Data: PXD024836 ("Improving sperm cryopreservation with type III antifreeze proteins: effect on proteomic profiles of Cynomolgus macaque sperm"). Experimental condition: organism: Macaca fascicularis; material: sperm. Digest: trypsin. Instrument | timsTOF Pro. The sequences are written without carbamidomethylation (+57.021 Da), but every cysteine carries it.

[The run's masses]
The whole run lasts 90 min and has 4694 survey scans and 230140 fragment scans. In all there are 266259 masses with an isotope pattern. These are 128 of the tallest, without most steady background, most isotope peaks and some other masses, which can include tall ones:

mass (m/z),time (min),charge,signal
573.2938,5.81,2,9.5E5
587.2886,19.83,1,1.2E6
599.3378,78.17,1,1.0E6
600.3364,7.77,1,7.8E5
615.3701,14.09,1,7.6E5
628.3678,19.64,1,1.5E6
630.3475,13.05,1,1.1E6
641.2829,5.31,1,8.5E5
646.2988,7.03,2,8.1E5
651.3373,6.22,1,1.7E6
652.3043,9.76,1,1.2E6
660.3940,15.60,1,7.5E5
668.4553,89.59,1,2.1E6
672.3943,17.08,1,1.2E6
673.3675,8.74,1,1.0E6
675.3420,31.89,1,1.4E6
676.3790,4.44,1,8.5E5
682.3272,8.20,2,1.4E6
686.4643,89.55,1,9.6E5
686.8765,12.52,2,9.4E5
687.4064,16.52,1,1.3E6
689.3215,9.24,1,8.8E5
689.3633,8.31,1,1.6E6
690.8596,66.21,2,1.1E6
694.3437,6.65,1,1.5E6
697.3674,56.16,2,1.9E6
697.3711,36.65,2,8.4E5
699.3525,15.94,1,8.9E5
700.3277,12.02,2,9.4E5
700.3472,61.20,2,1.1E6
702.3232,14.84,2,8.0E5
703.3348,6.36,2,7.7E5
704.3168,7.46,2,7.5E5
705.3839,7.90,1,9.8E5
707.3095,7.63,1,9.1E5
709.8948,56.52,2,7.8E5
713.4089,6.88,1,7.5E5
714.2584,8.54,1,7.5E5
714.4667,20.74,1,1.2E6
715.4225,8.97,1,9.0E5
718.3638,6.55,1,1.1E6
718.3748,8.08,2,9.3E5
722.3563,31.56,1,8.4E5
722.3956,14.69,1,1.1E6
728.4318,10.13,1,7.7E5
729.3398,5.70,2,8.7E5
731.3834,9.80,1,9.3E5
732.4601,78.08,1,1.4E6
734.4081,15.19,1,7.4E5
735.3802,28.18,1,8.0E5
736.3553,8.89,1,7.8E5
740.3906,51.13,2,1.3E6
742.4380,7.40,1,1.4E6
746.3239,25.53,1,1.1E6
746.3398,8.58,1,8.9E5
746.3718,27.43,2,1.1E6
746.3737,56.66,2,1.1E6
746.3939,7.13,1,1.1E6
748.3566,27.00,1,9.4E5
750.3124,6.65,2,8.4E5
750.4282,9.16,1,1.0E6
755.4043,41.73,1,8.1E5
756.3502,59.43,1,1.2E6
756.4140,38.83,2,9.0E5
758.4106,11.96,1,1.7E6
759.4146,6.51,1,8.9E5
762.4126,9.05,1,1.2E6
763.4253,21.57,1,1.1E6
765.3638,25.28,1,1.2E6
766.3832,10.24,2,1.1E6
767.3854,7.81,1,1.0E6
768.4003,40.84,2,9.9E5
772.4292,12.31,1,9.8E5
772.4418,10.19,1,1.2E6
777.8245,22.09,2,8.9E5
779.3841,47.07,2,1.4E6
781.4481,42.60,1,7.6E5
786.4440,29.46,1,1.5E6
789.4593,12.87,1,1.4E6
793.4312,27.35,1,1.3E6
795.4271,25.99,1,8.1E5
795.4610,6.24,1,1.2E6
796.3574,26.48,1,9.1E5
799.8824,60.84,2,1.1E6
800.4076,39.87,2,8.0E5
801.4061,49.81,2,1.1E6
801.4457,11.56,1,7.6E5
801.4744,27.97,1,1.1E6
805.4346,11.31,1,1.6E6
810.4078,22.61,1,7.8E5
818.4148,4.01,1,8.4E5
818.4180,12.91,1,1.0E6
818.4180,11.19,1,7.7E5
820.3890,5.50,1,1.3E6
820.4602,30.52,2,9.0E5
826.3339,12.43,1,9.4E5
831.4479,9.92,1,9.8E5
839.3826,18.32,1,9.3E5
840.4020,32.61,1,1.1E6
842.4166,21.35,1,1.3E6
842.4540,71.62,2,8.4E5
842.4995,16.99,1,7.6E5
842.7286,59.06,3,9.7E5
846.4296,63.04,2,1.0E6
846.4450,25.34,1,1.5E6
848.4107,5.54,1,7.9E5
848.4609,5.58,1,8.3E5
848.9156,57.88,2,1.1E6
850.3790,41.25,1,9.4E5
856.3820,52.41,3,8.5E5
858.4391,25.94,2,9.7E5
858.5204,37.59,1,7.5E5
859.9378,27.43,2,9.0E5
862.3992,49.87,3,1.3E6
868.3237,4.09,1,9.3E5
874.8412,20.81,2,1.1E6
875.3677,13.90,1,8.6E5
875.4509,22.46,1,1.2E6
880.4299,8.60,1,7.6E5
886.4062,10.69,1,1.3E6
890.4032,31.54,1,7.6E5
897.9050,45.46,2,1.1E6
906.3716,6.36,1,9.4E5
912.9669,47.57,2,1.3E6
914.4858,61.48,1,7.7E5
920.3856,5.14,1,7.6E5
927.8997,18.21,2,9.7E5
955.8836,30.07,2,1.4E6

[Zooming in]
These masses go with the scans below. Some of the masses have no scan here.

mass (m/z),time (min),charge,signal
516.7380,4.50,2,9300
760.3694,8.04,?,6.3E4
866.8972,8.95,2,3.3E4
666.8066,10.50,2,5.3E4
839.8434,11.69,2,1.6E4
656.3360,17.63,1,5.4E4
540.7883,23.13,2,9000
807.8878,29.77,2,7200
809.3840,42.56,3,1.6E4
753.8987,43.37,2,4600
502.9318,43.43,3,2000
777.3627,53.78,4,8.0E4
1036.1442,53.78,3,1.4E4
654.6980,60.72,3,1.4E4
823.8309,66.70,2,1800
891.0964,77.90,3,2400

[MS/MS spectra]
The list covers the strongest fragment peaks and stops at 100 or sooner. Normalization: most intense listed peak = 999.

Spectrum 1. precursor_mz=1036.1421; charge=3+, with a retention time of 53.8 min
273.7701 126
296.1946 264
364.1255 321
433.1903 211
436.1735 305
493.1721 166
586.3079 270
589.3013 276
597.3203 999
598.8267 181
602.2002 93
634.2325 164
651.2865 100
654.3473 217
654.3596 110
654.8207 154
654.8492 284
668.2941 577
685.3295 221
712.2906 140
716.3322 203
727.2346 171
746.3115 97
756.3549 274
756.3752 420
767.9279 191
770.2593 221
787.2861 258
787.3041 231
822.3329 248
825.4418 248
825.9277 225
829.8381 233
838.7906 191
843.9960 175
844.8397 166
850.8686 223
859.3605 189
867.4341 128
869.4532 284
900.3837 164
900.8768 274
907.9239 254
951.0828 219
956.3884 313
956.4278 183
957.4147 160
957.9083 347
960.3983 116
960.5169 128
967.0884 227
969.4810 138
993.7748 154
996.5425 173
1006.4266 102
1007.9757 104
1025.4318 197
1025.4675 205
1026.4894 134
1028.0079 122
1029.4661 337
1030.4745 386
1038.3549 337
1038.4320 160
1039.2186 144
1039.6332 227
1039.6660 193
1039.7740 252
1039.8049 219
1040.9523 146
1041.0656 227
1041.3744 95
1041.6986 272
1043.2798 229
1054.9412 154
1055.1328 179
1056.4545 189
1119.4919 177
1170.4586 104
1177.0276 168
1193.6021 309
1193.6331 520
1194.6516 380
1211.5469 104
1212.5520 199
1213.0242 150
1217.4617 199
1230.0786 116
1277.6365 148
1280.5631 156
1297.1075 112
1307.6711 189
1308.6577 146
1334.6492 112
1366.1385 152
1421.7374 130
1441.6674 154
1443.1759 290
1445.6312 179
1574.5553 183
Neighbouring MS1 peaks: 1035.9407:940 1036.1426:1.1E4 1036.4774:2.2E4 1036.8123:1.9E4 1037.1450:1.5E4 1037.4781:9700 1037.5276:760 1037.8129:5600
Peak annotations:
597.3203 y11++
668.2941 b6
1193.6331 y11
756.3752 y7
1030.4745 p-NH3+++
957.9083 b16++ 13C
956.3884 b8
654.8492 y12++ 13C
869.4532 y8
787.3041 b13++
685.3295 y6
654.3473 y12++
1307.6711 y12
1119.4919 b19++
900.3837 b15++
957.4147 b16++
1038.4320 b9-NH3
1441.6674 y25++
1026.4894 y18++
1170.4586 b10
1211.5469 b21++
Top hit: SHSENLCQVDCQDLLNPNLLAGIHCAK (probable)

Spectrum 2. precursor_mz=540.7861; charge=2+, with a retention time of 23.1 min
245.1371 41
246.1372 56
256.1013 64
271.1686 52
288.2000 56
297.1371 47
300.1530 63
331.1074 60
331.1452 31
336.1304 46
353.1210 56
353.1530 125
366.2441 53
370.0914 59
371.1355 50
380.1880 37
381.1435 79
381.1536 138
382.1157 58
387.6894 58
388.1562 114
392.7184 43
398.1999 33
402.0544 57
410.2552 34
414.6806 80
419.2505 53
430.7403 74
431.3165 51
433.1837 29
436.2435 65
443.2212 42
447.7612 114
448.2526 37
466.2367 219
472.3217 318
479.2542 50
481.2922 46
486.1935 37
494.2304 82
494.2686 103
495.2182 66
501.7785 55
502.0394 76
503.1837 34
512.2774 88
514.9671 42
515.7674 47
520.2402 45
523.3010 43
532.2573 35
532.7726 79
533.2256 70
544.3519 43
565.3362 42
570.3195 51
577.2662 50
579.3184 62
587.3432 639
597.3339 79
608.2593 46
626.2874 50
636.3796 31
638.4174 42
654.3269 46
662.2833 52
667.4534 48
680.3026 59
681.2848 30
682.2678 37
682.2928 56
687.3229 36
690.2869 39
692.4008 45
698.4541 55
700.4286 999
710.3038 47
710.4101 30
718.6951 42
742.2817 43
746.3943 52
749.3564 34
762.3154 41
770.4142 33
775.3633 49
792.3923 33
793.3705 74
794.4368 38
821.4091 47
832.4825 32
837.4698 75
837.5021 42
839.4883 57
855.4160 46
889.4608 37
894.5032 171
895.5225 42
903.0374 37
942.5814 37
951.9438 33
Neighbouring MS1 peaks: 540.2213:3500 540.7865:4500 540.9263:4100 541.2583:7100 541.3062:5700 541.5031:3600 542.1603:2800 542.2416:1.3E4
Peak annotations:
700.4286 y6
587.3432 y5
472.3217 y4
466.2367 a5
894.5032 y8
381.1536 b4
353.1530 a4
447.7612 y8++
512.2774 y9++
494.2304 b5
793.3705 b8
300.1530 internal-LDA
680.3026 b7
288.2000 y2
419.2505 y7++
271.1686 y2-NH3
662.2833 b7-H2O
570.3195 y5-NH3
775.3633 b8-H2O
837.5021 y7
Top hit: GEGHLDALLR (confident)

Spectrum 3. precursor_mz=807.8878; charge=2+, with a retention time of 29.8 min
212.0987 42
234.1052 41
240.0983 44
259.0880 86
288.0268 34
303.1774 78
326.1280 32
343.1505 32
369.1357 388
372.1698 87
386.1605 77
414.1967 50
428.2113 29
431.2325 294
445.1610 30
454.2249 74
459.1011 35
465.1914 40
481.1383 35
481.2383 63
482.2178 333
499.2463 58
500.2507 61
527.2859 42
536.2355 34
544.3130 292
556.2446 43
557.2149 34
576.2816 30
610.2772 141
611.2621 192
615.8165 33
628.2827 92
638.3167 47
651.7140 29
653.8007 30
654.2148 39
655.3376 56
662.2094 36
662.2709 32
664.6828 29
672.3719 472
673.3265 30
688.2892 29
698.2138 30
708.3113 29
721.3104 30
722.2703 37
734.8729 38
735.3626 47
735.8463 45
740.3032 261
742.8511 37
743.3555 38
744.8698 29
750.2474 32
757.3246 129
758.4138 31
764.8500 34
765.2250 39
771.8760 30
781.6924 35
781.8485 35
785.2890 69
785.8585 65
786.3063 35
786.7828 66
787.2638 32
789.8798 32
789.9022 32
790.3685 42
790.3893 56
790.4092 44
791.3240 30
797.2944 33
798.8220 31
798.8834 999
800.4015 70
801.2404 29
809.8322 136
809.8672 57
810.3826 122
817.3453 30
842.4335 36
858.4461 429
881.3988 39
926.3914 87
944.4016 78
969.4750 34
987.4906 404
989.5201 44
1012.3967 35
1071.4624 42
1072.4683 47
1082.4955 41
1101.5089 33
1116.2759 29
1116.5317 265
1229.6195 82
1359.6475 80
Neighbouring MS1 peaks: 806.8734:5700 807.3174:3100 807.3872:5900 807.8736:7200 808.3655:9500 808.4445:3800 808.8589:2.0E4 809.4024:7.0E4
Peak annotations:
798.8834 p-H2O++
672.3719 y5
858.4461 y6
987.4906 y7
369.1357 b3-NH3
482.2178 b4-NH3
431.2325 y3
544.3130 y4
1116.5317 y8
740.3032 b6-NH3
611.2621 b5-NH3
610.2772 b5-H2O
757.3246 b6
628.2827 b5
926.3914 b7-NH3
372.1698 internal-ELE
259.0880 internal-EE
1229.6195 y9
303.1774 y2
386.1605 b3
481.2383 b4-H2O
499.2463 b4
655.3376 y5-NH3
1072.4683 b8 13C
240.0983 b2-NH3
527.2859 y4-NH3
1071.4624 b8
969.4750 y7-H2O
Top hit: QQELEEWQLQQR (confident)

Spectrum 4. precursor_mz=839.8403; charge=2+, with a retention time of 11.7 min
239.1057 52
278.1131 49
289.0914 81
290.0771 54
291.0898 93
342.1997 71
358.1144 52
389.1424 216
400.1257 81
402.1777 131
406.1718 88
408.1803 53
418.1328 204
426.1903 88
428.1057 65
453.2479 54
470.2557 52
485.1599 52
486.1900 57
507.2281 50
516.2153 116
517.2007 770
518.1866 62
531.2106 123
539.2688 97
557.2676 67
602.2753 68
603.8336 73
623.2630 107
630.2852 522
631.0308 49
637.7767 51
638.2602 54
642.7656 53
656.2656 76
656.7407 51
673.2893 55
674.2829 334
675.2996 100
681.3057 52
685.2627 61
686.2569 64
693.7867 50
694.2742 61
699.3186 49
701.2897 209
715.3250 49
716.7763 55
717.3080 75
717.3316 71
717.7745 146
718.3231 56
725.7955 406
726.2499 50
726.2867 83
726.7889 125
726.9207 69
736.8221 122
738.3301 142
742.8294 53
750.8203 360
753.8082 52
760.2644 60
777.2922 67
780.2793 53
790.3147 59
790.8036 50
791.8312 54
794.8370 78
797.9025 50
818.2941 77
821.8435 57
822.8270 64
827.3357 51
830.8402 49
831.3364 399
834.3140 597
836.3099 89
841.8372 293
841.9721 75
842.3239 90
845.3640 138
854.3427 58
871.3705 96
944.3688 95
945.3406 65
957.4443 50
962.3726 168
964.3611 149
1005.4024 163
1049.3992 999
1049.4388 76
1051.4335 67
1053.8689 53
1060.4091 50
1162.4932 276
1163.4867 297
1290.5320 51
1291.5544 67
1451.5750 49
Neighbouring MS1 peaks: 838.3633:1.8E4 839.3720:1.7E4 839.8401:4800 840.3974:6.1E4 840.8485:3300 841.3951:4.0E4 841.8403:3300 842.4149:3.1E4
Peak annotations:
1049.3992 y9
517.2007 b4
834.3140 y7
630.2852 b5
725.7955 y12++
831.3364 p-NH3++
750.8203 b13++
674.2829 y6
1163.4867 b10
1162.4932 y10
389.1424 b3
701.2897 b12++
418.1328 internal-ECQ
962.3726 y8
1005.4024 b8
845.3640 b7
402.1777 internal-CQI
516.2153 y4
944.3688 y8-H2O
289.0914 internal-CQ
400.1257 internal-ECQ-H2O
656.2656 y6-H2O
717.3316 b6
945.3406 y8-NH3
790.3147 y13++
716.7763 y12-H2O++
290.0771 internal-EC
1290.5320 y11
278.1131 y2
830.8402 p-H2O++
699.3186 b6-H2O
Top hit: VECQISQCGTHTVC (confident)

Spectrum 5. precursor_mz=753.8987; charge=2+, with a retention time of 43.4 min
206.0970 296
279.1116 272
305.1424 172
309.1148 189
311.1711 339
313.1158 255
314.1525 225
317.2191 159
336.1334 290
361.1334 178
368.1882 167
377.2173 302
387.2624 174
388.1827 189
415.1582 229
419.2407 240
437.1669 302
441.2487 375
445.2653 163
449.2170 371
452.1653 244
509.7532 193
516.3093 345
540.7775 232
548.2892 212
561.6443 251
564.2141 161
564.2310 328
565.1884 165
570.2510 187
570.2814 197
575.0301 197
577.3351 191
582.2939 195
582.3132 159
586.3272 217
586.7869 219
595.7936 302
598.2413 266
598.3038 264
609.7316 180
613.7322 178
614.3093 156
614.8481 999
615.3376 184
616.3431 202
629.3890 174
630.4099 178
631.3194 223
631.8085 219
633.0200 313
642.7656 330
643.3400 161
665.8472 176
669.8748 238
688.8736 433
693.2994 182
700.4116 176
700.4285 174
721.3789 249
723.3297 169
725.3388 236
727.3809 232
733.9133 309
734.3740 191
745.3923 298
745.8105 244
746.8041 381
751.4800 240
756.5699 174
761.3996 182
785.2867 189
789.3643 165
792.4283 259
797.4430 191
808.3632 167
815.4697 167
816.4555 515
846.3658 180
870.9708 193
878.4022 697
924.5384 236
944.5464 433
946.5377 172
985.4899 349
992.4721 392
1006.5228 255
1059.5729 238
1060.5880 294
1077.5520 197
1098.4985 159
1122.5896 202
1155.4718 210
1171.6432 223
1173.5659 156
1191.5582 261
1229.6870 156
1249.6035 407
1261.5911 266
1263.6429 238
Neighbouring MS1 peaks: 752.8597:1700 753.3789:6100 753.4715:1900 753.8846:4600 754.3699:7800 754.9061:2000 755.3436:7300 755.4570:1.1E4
Peak annotations:
614.8481 y12++
878.4022 b8
449.2170 b4
516.3093 y5
595.7936 b11++
745.3923 p-NH3++
336.1334 b3
279.1116 b2
1261.5911 b12
631.3194 b12++
1171.6432 y11
586.7869 b11-H2O++
586.3272 y11++
577.3351 y11-H2O++
797.4430 y8-H2O
629.3890 y6
700.4285 y7
815.4697 y8
789.3643 b7-H2O
445.2653 y4
317.2191 y3
1173.5659 b11-NH3
Top hit: MFGIDKDAIAQAVK (confident)

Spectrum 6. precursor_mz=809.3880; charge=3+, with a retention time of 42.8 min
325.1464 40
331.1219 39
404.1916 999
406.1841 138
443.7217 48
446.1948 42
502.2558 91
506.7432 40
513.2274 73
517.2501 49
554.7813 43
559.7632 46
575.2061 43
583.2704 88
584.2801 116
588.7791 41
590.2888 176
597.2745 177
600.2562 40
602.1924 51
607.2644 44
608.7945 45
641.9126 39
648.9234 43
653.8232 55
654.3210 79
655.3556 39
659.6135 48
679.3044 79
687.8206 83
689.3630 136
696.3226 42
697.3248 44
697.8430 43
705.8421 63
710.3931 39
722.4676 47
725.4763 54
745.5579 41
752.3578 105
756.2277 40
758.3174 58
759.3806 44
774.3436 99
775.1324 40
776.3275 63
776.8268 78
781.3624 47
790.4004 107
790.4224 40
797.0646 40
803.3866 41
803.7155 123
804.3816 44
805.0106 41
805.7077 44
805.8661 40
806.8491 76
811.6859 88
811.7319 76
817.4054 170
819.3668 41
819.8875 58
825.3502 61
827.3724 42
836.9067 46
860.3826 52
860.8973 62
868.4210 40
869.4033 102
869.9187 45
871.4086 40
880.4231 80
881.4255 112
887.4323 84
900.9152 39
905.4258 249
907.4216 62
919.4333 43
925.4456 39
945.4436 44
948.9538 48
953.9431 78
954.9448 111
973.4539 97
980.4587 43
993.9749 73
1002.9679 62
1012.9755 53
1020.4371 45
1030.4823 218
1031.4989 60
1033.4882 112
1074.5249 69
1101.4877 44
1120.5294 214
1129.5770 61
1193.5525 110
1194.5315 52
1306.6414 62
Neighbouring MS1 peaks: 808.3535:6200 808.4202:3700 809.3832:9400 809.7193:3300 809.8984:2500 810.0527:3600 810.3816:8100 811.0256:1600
Peak annotations:
404.1916 y3
905.4258 y8
1030.4823 b11
1120.5294 y10
597.2745 b12++
590.2888 y5
689.3630 y6
803.7155 p-NH3+++
1033.4882 y9
1193.5525 b12
752.3578 b15-H2O++
869.4033 b17++
973.4539 b10
887.4323 y8-H2O
654.3210 b13++ 13C
953.9431 b19-NH3++
860.8973 b17-NH3++
1306.6414 b13
1002.9679 b20-H2O++
653.8232 b13++
860.3826 b17-H2O++
517.2501 y9++
443.7217 b9++
608.7945 y11-NH3++
697.3248 b14++
803.3866 p-H2O+++
790.4224 y7
868.4210 b9-H2O
506.7432 b11-H2O++
331.1219 internal-SQD
Top hit: AIHYGSGSLSGYLSQDTVSVPCK (probable)

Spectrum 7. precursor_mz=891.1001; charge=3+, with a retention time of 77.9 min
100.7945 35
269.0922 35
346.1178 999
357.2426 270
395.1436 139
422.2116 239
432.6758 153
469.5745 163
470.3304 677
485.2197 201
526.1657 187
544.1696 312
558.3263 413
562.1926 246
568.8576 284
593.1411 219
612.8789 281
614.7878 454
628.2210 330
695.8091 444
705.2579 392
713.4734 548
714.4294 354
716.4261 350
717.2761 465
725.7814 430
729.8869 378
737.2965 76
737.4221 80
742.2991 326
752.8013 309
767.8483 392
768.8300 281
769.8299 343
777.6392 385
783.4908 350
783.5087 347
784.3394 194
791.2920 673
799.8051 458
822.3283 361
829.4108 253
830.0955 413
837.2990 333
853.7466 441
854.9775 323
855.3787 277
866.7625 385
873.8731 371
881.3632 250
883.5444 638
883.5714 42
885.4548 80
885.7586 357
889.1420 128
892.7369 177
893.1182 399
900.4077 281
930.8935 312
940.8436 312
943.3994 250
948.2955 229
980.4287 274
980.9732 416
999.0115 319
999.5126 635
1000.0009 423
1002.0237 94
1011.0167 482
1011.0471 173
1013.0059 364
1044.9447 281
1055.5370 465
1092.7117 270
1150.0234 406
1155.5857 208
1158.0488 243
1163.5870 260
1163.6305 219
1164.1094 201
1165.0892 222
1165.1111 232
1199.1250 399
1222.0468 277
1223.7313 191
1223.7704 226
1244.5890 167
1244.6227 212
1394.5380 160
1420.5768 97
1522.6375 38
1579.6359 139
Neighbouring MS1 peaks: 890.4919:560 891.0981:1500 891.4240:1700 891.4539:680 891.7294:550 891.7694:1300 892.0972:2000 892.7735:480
Peak annotations:
346.1178 b3
470.3304 y4
999.5126 y18++ 13C
783.4908 y7
854.9775 y15++
999.0115 y18++
1044.9447 b19++
980.4287 b18++
357.2426 y3
1092.7117 y10
1163.5870 y21++
829.4108 y22+++
562.1926 b5
1158.0488 b21++
1223.7313 y11
1579.6359 b14
Top hit: GQCSEICGANHSFMPIVAELIPLK (probable)

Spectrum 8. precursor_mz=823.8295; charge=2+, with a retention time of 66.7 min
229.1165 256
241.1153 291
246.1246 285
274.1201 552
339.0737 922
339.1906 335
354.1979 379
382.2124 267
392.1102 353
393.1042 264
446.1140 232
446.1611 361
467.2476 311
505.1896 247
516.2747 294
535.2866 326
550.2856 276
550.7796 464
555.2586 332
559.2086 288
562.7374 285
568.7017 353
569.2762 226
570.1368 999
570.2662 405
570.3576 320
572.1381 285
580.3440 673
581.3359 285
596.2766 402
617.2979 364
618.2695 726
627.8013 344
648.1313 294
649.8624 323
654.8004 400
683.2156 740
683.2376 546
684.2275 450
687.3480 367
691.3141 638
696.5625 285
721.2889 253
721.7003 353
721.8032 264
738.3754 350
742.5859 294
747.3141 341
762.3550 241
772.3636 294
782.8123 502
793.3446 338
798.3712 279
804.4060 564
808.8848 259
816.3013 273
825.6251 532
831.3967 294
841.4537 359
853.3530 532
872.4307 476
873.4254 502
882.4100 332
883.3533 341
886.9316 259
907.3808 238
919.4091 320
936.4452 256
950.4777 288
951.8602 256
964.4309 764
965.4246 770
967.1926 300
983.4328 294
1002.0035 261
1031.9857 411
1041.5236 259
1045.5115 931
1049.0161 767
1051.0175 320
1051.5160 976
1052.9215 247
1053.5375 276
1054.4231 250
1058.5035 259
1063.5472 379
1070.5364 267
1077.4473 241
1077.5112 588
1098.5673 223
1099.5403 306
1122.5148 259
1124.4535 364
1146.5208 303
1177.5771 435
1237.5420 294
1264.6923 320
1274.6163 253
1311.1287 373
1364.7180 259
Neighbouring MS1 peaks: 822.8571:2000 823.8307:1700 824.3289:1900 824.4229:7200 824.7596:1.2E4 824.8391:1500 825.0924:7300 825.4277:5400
Peak annotations:
570.1368 y4
339.0737 y2
964.4309 b8
683.2156 y5
691.3141 b6
1077.5112 b9
1237.5420 b10
229.1165 b2
Top hit: LDGLYECILCACC (likely)

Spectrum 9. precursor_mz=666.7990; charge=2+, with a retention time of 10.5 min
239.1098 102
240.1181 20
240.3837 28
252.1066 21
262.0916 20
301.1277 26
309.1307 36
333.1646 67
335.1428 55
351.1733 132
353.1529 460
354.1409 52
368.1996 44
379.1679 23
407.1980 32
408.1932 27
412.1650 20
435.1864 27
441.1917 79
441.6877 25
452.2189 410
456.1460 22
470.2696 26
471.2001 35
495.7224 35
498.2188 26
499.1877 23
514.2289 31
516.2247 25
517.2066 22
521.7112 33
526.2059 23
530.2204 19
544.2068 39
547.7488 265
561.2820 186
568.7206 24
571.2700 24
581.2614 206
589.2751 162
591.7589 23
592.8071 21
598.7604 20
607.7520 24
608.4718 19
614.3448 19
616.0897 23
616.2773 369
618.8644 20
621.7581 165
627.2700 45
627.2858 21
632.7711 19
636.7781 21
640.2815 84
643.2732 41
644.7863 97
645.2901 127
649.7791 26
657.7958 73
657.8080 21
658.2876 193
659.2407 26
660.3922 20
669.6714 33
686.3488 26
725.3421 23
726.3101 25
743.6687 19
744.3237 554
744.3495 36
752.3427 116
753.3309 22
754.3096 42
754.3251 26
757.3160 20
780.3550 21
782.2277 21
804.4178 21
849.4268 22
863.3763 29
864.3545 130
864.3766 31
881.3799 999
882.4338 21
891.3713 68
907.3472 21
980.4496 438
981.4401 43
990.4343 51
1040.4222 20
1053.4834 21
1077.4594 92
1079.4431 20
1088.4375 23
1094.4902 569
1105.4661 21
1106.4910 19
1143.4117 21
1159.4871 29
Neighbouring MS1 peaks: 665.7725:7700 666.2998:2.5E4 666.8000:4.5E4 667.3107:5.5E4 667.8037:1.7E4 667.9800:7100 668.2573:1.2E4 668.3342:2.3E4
Peak annotations:
881.3799 b7
1094.4902 y8
744.3237 y5
353.1529 b3
980.4496 y7
452.2189 b4
616.2773 y9++
547.7488 y8++
581.2614 y4
658.2876 p-NH3++
561.2820 a5
589.2751 b5
351.1733 internal-HNV
864.3545 b7-NH3
752.3427 b6
239.1098 b2
1077.4594 y8-NH3
441.1917 b7++
657.7958 p-H2O++
335.1428 b3-H2O
544.2068 internal-HYEN
864.3766 b7-H2O 13C
863.3763 b7-H2O
498.2188 b8++
301.1277 internal-HY
726.3101 y5-H2O
571.2700 b5-H2O
252.1066 internal-HN
Top hit: THNVHYENYR (confident)

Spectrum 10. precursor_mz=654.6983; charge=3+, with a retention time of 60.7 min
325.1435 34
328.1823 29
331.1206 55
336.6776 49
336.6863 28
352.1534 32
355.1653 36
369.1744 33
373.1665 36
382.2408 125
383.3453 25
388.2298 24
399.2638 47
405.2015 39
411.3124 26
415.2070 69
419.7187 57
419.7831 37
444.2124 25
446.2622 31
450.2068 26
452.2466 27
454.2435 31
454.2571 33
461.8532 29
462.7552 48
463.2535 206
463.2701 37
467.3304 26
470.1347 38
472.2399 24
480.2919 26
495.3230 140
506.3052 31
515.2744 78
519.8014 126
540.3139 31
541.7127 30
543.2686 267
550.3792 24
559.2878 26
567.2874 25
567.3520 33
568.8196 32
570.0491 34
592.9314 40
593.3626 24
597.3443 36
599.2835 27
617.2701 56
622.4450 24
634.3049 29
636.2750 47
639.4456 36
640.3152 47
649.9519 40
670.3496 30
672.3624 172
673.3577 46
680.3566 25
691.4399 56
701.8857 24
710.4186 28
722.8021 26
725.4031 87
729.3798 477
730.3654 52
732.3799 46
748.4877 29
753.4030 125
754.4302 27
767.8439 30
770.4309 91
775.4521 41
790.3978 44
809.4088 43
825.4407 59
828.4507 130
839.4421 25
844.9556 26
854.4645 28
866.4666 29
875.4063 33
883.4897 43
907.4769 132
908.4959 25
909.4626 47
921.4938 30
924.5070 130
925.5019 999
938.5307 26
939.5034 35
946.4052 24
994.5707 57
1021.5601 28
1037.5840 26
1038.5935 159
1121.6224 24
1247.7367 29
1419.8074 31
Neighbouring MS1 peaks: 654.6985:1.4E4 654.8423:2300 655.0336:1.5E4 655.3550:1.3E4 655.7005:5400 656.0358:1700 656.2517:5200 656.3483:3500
Peak annotations:
925.5019 y9
729.3798 y7
543.2686 b6
463.2535 y9++
672.3624 y6
1038.5935 y10
495.3230 internal-PIK(carb)I
907.4769 b9-NH3
828.4507 y8
924.5070 b9
519.8014 y10++
382.2408 internal-PIK(carb)
753.4030 b8
515.2744 a6
415.2070 b4
691.4399 internal-PIK(carb)IPV
331.1206 internal-DSGA
462.7552 b9++
640.3152 b7
373.1665 internal-LDSG
454.2571 y9-H2O++
446.2622 y4
454.2435 b9-NH3++
1419.8074 y13
328.1823 b3
866.4666 y17-H2O++
1021.5601 y10-NH3
710.4186 y13++
336.6863 y6++
1037.5840 b10
908.4959 y9-NH3
472.2399 b5
Top hit: VLDSGAPIK(carb)IPVGPETLGR (probable)

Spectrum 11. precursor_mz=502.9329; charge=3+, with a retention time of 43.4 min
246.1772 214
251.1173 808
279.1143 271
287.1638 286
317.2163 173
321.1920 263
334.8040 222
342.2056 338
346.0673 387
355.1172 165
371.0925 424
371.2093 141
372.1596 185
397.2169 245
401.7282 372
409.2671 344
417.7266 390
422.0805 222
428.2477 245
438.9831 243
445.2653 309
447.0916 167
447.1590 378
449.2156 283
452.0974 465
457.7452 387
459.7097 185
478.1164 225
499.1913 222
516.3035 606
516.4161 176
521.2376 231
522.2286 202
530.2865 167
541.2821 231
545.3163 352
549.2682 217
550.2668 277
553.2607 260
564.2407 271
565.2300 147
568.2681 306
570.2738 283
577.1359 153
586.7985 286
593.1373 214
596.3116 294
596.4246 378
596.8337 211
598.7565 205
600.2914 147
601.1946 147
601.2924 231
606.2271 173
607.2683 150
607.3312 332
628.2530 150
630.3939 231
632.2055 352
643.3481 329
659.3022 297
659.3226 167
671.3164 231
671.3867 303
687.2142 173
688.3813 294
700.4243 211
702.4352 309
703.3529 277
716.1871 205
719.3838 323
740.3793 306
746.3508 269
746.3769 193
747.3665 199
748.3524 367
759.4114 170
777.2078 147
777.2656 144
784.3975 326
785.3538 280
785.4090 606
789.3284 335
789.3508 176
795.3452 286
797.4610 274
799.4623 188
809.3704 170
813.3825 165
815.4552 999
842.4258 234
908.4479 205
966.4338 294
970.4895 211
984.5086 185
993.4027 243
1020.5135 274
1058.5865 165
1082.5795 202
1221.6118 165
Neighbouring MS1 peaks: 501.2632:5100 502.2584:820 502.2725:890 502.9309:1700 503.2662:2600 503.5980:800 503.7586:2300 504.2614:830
The same neutral mass as scan 5, at another charge and at about the same time. Shared peaks include scan 5's b2, b4, y3, y4, y5, y7 and y8.
Peak annotations:
815.4552 y8
251.1173 a2
516.3035 y5
342.2056 y7-NH3++
445.2653 y4
688.3813 y13++
586.7985 b11-H2O++
449.2156 b4
797.4610 y8-H2O
279.1143 b2
564.2407 b5
428.2477 y4-NH3
246.1772 y2
700.4243 y7
789.3508 b7-H2O
317.2163 y3
1058.5865 y10
Top hit: MFGIDKDAIAQAVK (confident)

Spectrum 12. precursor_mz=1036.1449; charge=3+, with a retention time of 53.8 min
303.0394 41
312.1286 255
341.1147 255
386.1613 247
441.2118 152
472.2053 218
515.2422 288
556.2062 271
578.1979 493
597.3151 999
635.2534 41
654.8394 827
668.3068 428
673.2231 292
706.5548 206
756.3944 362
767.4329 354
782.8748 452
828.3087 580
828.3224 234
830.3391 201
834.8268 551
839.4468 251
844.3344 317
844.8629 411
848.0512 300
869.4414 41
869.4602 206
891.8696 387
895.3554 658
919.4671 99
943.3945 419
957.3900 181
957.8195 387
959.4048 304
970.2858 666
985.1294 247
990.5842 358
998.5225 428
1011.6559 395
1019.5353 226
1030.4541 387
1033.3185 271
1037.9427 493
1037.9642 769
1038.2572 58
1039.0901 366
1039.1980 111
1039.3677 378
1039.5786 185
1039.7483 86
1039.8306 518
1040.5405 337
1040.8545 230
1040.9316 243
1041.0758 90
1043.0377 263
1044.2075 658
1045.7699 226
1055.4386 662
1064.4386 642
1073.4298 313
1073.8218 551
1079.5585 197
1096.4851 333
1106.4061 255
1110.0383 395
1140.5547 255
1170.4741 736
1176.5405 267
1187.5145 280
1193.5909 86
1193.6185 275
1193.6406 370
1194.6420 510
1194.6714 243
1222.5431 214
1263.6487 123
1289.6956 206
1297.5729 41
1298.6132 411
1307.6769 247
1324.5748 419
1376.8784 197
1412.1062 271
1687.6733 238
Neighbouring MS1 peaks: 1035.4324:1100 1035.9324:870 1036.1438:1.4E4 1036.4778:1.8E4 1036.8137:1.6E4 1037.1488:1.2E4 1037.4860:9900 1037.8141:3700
Same precursor as scan 1 and at about the same time. Recurring here: scan 1's b6, b10, y8, y11, y11++ and y12.
Peak annotations:
597.3151 y11++
1170.4741 b10
1055.4386 b9
834.8268 b14-H2O++
1194.6420 y11 13C
668.3068 b6
891.8696 b15-NH3++
1030.4541 p-NH3+++
1193.6406 y11
756.3944 y7
767.4329 y14++
515.2422 y4
312.1286 b3
1307.6769 y12
828.3224 b7
869.4602 y8
1079.5585 y10-NH3
957.3900 b16++
Top hit: SHSENLCQVDCQDLLNPNLLAGIHCAK (probable)

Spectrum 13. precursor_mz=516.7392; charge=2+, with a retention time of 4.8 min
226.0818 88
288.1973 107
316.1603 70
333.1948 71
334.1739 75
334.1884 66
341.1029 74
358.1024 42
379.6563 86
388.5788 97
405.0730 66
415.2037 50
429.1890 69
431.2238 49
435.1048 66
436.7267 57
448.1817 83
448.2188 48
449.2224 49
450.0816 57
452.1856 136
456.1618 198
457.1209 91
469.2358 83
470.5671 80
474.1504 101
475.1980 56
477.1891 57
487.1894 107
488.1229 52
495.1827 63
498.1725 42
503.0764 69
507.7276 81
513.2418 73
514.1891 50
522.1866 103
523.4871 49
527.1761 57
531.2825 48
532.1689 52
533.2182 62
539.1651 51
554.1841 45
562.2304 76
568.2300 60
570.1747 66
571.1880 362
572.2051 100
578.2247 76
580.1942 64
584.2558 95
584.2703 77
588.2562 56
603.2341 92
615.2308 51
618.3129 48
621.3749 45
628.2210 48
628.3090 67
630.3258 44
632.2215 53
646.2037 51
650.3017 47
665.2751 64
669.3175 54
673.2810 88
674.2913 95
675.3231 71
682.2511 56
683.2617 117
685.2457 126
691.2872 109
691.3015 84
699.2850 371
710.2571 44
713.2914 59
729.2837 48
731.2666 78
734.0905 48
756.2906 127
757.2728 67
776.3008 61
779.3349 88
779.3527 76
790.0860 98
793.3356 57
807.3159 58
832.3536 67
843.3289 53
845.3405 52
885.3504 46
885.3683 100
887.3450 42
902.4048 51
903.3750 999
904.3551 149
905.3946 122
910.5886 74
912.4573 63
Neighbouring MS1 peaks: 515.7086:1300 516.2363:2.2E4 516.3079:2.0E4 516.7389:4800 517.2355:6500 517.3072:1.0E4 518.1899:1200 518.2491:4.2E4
Peak annotations:
903.3750 y7
699.2850 b6
452.1856 y7++
885.3683 b7
674.2913 y5-NH3
673.2810 y5-H2O
691.3015 y5
469.2358 b4
507.7276 p-NH3++
584.2703 b5
333.1948 y2
316.1603 y2-NH3
757.2728 internal-PDQDDW
682.2511 b6-NH3
448.2188 y3
Top hit: KPDQDDWK picked at isotope +1 (probable)

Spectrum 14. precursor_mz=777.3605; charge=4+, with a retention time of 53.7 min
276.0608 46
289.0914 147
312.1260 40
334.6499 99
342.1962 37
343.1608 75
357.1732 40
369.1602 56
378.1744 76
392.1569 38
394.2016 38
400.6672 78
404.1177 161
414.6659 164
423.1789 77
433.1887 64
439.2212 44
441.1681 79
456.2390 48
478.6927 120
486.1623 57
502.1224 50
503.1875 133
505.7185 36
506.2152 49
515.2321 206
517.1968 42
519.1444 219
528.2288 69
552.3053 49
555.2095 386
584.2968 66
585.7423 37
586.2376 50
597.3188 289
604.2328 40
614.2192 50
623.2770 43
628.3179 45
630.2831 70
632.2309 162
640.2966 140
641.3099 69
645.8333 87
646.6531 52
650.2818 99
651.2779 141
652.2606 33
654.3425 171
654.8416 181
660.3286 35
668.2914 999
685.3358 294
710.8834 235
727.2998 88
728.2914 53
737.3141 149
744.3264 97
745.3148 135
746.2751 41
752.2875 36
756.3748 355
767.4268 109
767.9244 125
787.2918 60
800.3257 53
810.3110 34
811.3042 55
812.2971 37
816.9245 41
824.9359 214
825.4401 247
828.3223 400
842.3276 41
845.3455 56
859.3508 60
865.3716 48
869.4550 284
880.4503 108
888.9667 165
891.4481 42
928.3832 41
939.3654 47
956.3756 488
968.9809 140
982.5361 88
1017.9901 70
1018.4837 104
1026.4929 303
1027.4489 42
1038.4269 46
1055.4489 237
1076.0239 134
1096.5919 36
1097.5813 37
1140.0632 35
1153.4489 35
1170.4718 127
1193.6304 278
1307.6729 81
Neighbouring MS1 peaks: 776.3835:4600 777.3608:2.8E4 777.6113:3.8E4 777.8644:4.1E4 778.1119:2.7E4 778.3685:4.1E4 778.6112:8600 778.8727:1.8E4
The same neutral mass as scan 12, in a different charge state and at about the same time. The peaks in common include that scan's b9, b10, y4, y8, y11, y11++, y12 and y14++.
Peak annotations:
668.2914 b6
956.3756 b8
828.3223 b7
555.2095 b5
756.3748 y7
1026.4929 y18++
685.3358 y6
597.3188 y11++
869.4550 y8
1193.6304 y11
825.4401 y15++ 13C
1055.4489 b9
710.8834 y13++
519.1444 internal-DCQD
824.9359 y15++
515.2321 y4
654.8416 y12++ 13C
654.3425 y12++
888.9667 y16++
414.6659 b7++
404.1177 internal-DCQ
289.0914 internal-CQ
968.9809 y17++
640.2966 a6
1076.0239 y19++
503.1875 internal-CQVD
1170.4718 b10
767.9244 y14++ 13C
478.6927 b8++
767.4268 y14++
880.4503 y16-NH3++
1018.4837 y18-NH3++ 13C
334.6499 b6++
650.2818 b6-H2O
982.5361 y9
645.8333 y12-NH3++
1307.6729 y12
441.1681 b4
378.1744 y3
1017.9901 y18-NH3++
528.2288 b9++
787.2918 b13++
811.3042 b7-NH3
800.3257 a7
456.2390 internal-DLLN
939.3654 b8-NH3
1038.4269 b9-NH3
276.0608 internal-DC
628.3179 y5
1027.4489 a9
928.3832 a8
357.1732 internal-ENL
312.1260 b3
585.7423 b10++
342.1962 internal-DLL
1096.5919 y10
1153.4489 b10-NH3
1140.0632 y20++
810.3110 b7-H2O
Top hit: SHSENLCQVDCQDLLNPNLLAGIHCAK (confident)

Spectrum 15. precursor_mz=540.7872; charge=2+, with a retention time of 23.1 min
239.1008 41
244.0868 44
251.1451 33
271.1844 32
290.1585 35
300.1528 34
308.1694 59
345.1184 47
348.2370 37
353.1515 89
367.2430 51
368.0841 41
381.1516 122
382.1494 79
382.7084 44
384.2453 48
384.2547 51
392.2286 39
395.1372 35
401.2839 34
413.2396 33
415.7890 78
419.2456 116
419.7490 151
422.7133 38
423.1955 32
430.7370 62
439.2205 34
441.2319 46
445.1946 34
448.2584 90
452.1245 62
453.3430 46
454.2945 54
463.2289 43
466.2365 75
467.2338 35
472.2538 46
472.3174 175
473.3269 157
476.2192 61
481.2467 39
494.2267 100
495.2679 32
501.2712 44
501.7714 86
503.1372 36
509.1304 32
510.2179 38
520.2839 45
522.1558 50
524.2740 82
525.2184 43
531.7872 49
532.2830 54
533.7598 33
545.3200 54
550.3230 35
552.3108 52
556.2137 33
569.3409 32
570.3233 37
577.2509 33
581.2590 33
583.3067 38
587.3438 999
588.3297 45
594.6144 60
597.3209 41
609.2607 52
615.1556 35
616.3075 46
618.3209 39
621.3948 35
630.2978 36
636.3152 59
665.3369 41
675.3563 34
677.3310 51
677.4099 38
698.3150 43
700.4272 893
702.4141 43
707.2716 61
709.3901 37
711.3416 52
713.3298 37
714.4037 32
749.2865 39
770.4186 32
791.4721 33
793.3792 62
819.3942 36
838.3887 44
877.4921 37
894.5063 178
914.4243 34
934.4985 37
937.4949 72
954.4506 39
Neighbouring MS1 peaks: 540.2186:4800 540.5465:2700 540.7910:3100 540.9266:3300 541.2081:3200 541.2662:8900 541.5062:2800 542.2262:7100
Same precursor as scan 2 and at about the same time. Recurring here: that scan's b4, b5, b8, y4, y5, y6, y7++ and y8.
Peak annotations:
587.3438 y5
700.4272 y6
894.5063 y8
472.3174 y4
381.1516 b4
419.2456 y7++
494.2267 b5
353.1515 a4
466.2365 a5
793.3792 b8
476.2192 b5-H2O
308.1694 internal-GHL
532.2830 p-NH3++
609.2607 b6
384.2547 y3-NH3
531.7872 p-H2O++
244.0868 b3
877.4921 y8-NH3
570.3233 y5-NH3
300.1528 internal-LDA
401.2839 y3
581.2590 a6
251.1451 internal-HL
569.3409 y5-H2O
423.1955 internal-GHLD
Top hit: GEGHLDALLR (confident)

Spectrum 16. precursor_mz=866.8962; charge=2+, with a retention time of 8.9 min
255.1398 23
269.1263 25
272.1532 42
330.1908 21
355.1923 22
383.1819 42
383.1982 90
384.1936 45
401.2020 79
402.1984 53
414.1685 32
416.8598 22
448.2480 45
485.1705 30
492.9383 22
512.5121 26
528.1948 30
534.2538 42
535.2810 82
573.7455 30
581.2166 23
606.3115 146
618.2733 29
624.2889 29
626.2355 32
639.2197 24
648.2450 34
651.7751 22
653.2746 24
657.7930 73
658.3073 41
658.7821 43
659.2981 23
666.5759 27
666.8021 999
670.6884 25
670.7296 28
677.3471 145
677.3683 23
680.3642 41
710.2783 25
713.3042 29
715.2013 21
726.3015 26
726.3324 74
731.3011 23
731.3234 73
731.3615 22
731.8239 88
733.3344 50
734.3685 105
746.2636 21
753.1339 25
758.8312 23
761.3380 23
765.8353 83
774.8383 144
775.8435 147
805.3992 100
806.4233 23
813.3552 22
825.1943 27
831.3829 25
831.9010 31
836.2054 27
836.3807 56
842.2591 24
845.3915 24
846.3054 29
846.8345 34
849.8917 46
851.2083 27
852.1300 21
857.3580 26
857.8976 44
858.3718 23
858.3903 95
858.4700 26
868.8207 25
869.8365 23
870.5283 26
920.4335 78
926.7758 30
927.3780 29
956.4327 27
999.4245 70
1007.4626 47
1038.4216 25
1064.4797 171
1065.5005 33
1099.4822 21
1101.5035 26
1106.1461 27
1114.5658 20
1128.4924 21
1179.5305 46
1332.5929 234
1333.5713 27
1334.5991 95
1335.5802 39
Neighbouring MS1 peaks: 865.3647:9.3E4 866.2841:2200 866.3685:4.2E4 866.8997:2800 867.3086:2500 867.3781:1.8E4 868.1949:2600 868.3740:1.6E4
Peak annotations:
666.8021 y15++
1332.5929 y15
1064.4797 y12
606.3115 y6
677.3471 y7
774.8383 y17++
734.3685 y8
805.3992 y9
858.3903 p-NH3++
731.8239 y16++ 13C
765.8353 y17-H2O++
535.2810 y5
401.2020 b4
920.4335 y10
726.3324 b8
657.7930 y15-H2O++
731.3234 y16++
999.4245 b11
1007.4626 y11
448.2480 y4
857.8976 p-H2O++
272.1532 b3
383.1819 b4-H2O
528.1948 internal-PGNGSD
618.2733 y14++
1038.4216 b12-H2O
831.3829 y18++
813.3552 b9
Top hit: ALSEPGNGSDAGAASTTAR (confident)

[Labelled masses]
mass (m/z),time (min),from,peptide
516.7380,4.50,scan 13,KPDQDDWK picked at isotope +1
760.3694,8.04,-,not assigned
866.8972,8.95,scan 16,ALSEPGNGSDAGAASTTAR
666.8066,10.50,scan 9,THNVHYENYR
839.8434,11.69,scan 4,VECQISQCGTHTVC
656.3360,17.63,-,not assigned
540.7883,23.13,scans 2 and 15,GEGHLDALLR
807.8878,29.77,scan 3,QQELEEWQLQQR
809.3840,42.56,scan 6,AIHYGSGSLSGYLSQDTVSVPCK
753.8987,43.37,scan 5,MFGIDKDAIAQAVK
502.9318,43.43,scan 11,MFGIDKDAIAQAVK
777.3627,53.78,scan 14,SHSENLCQVDCQDLLNPNLLAGIHCAK
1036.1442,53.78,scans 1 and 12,SHSENLCQVDCQDLLNPNLLAGIHCAK
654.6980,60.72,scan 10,VLDSGAPIK(carb)IPVGPETLGR
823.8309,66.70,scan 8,LDGLYECILCACC (uncertain)
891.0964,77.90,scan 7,GQCSEICGANHSFMPIVAELIPLK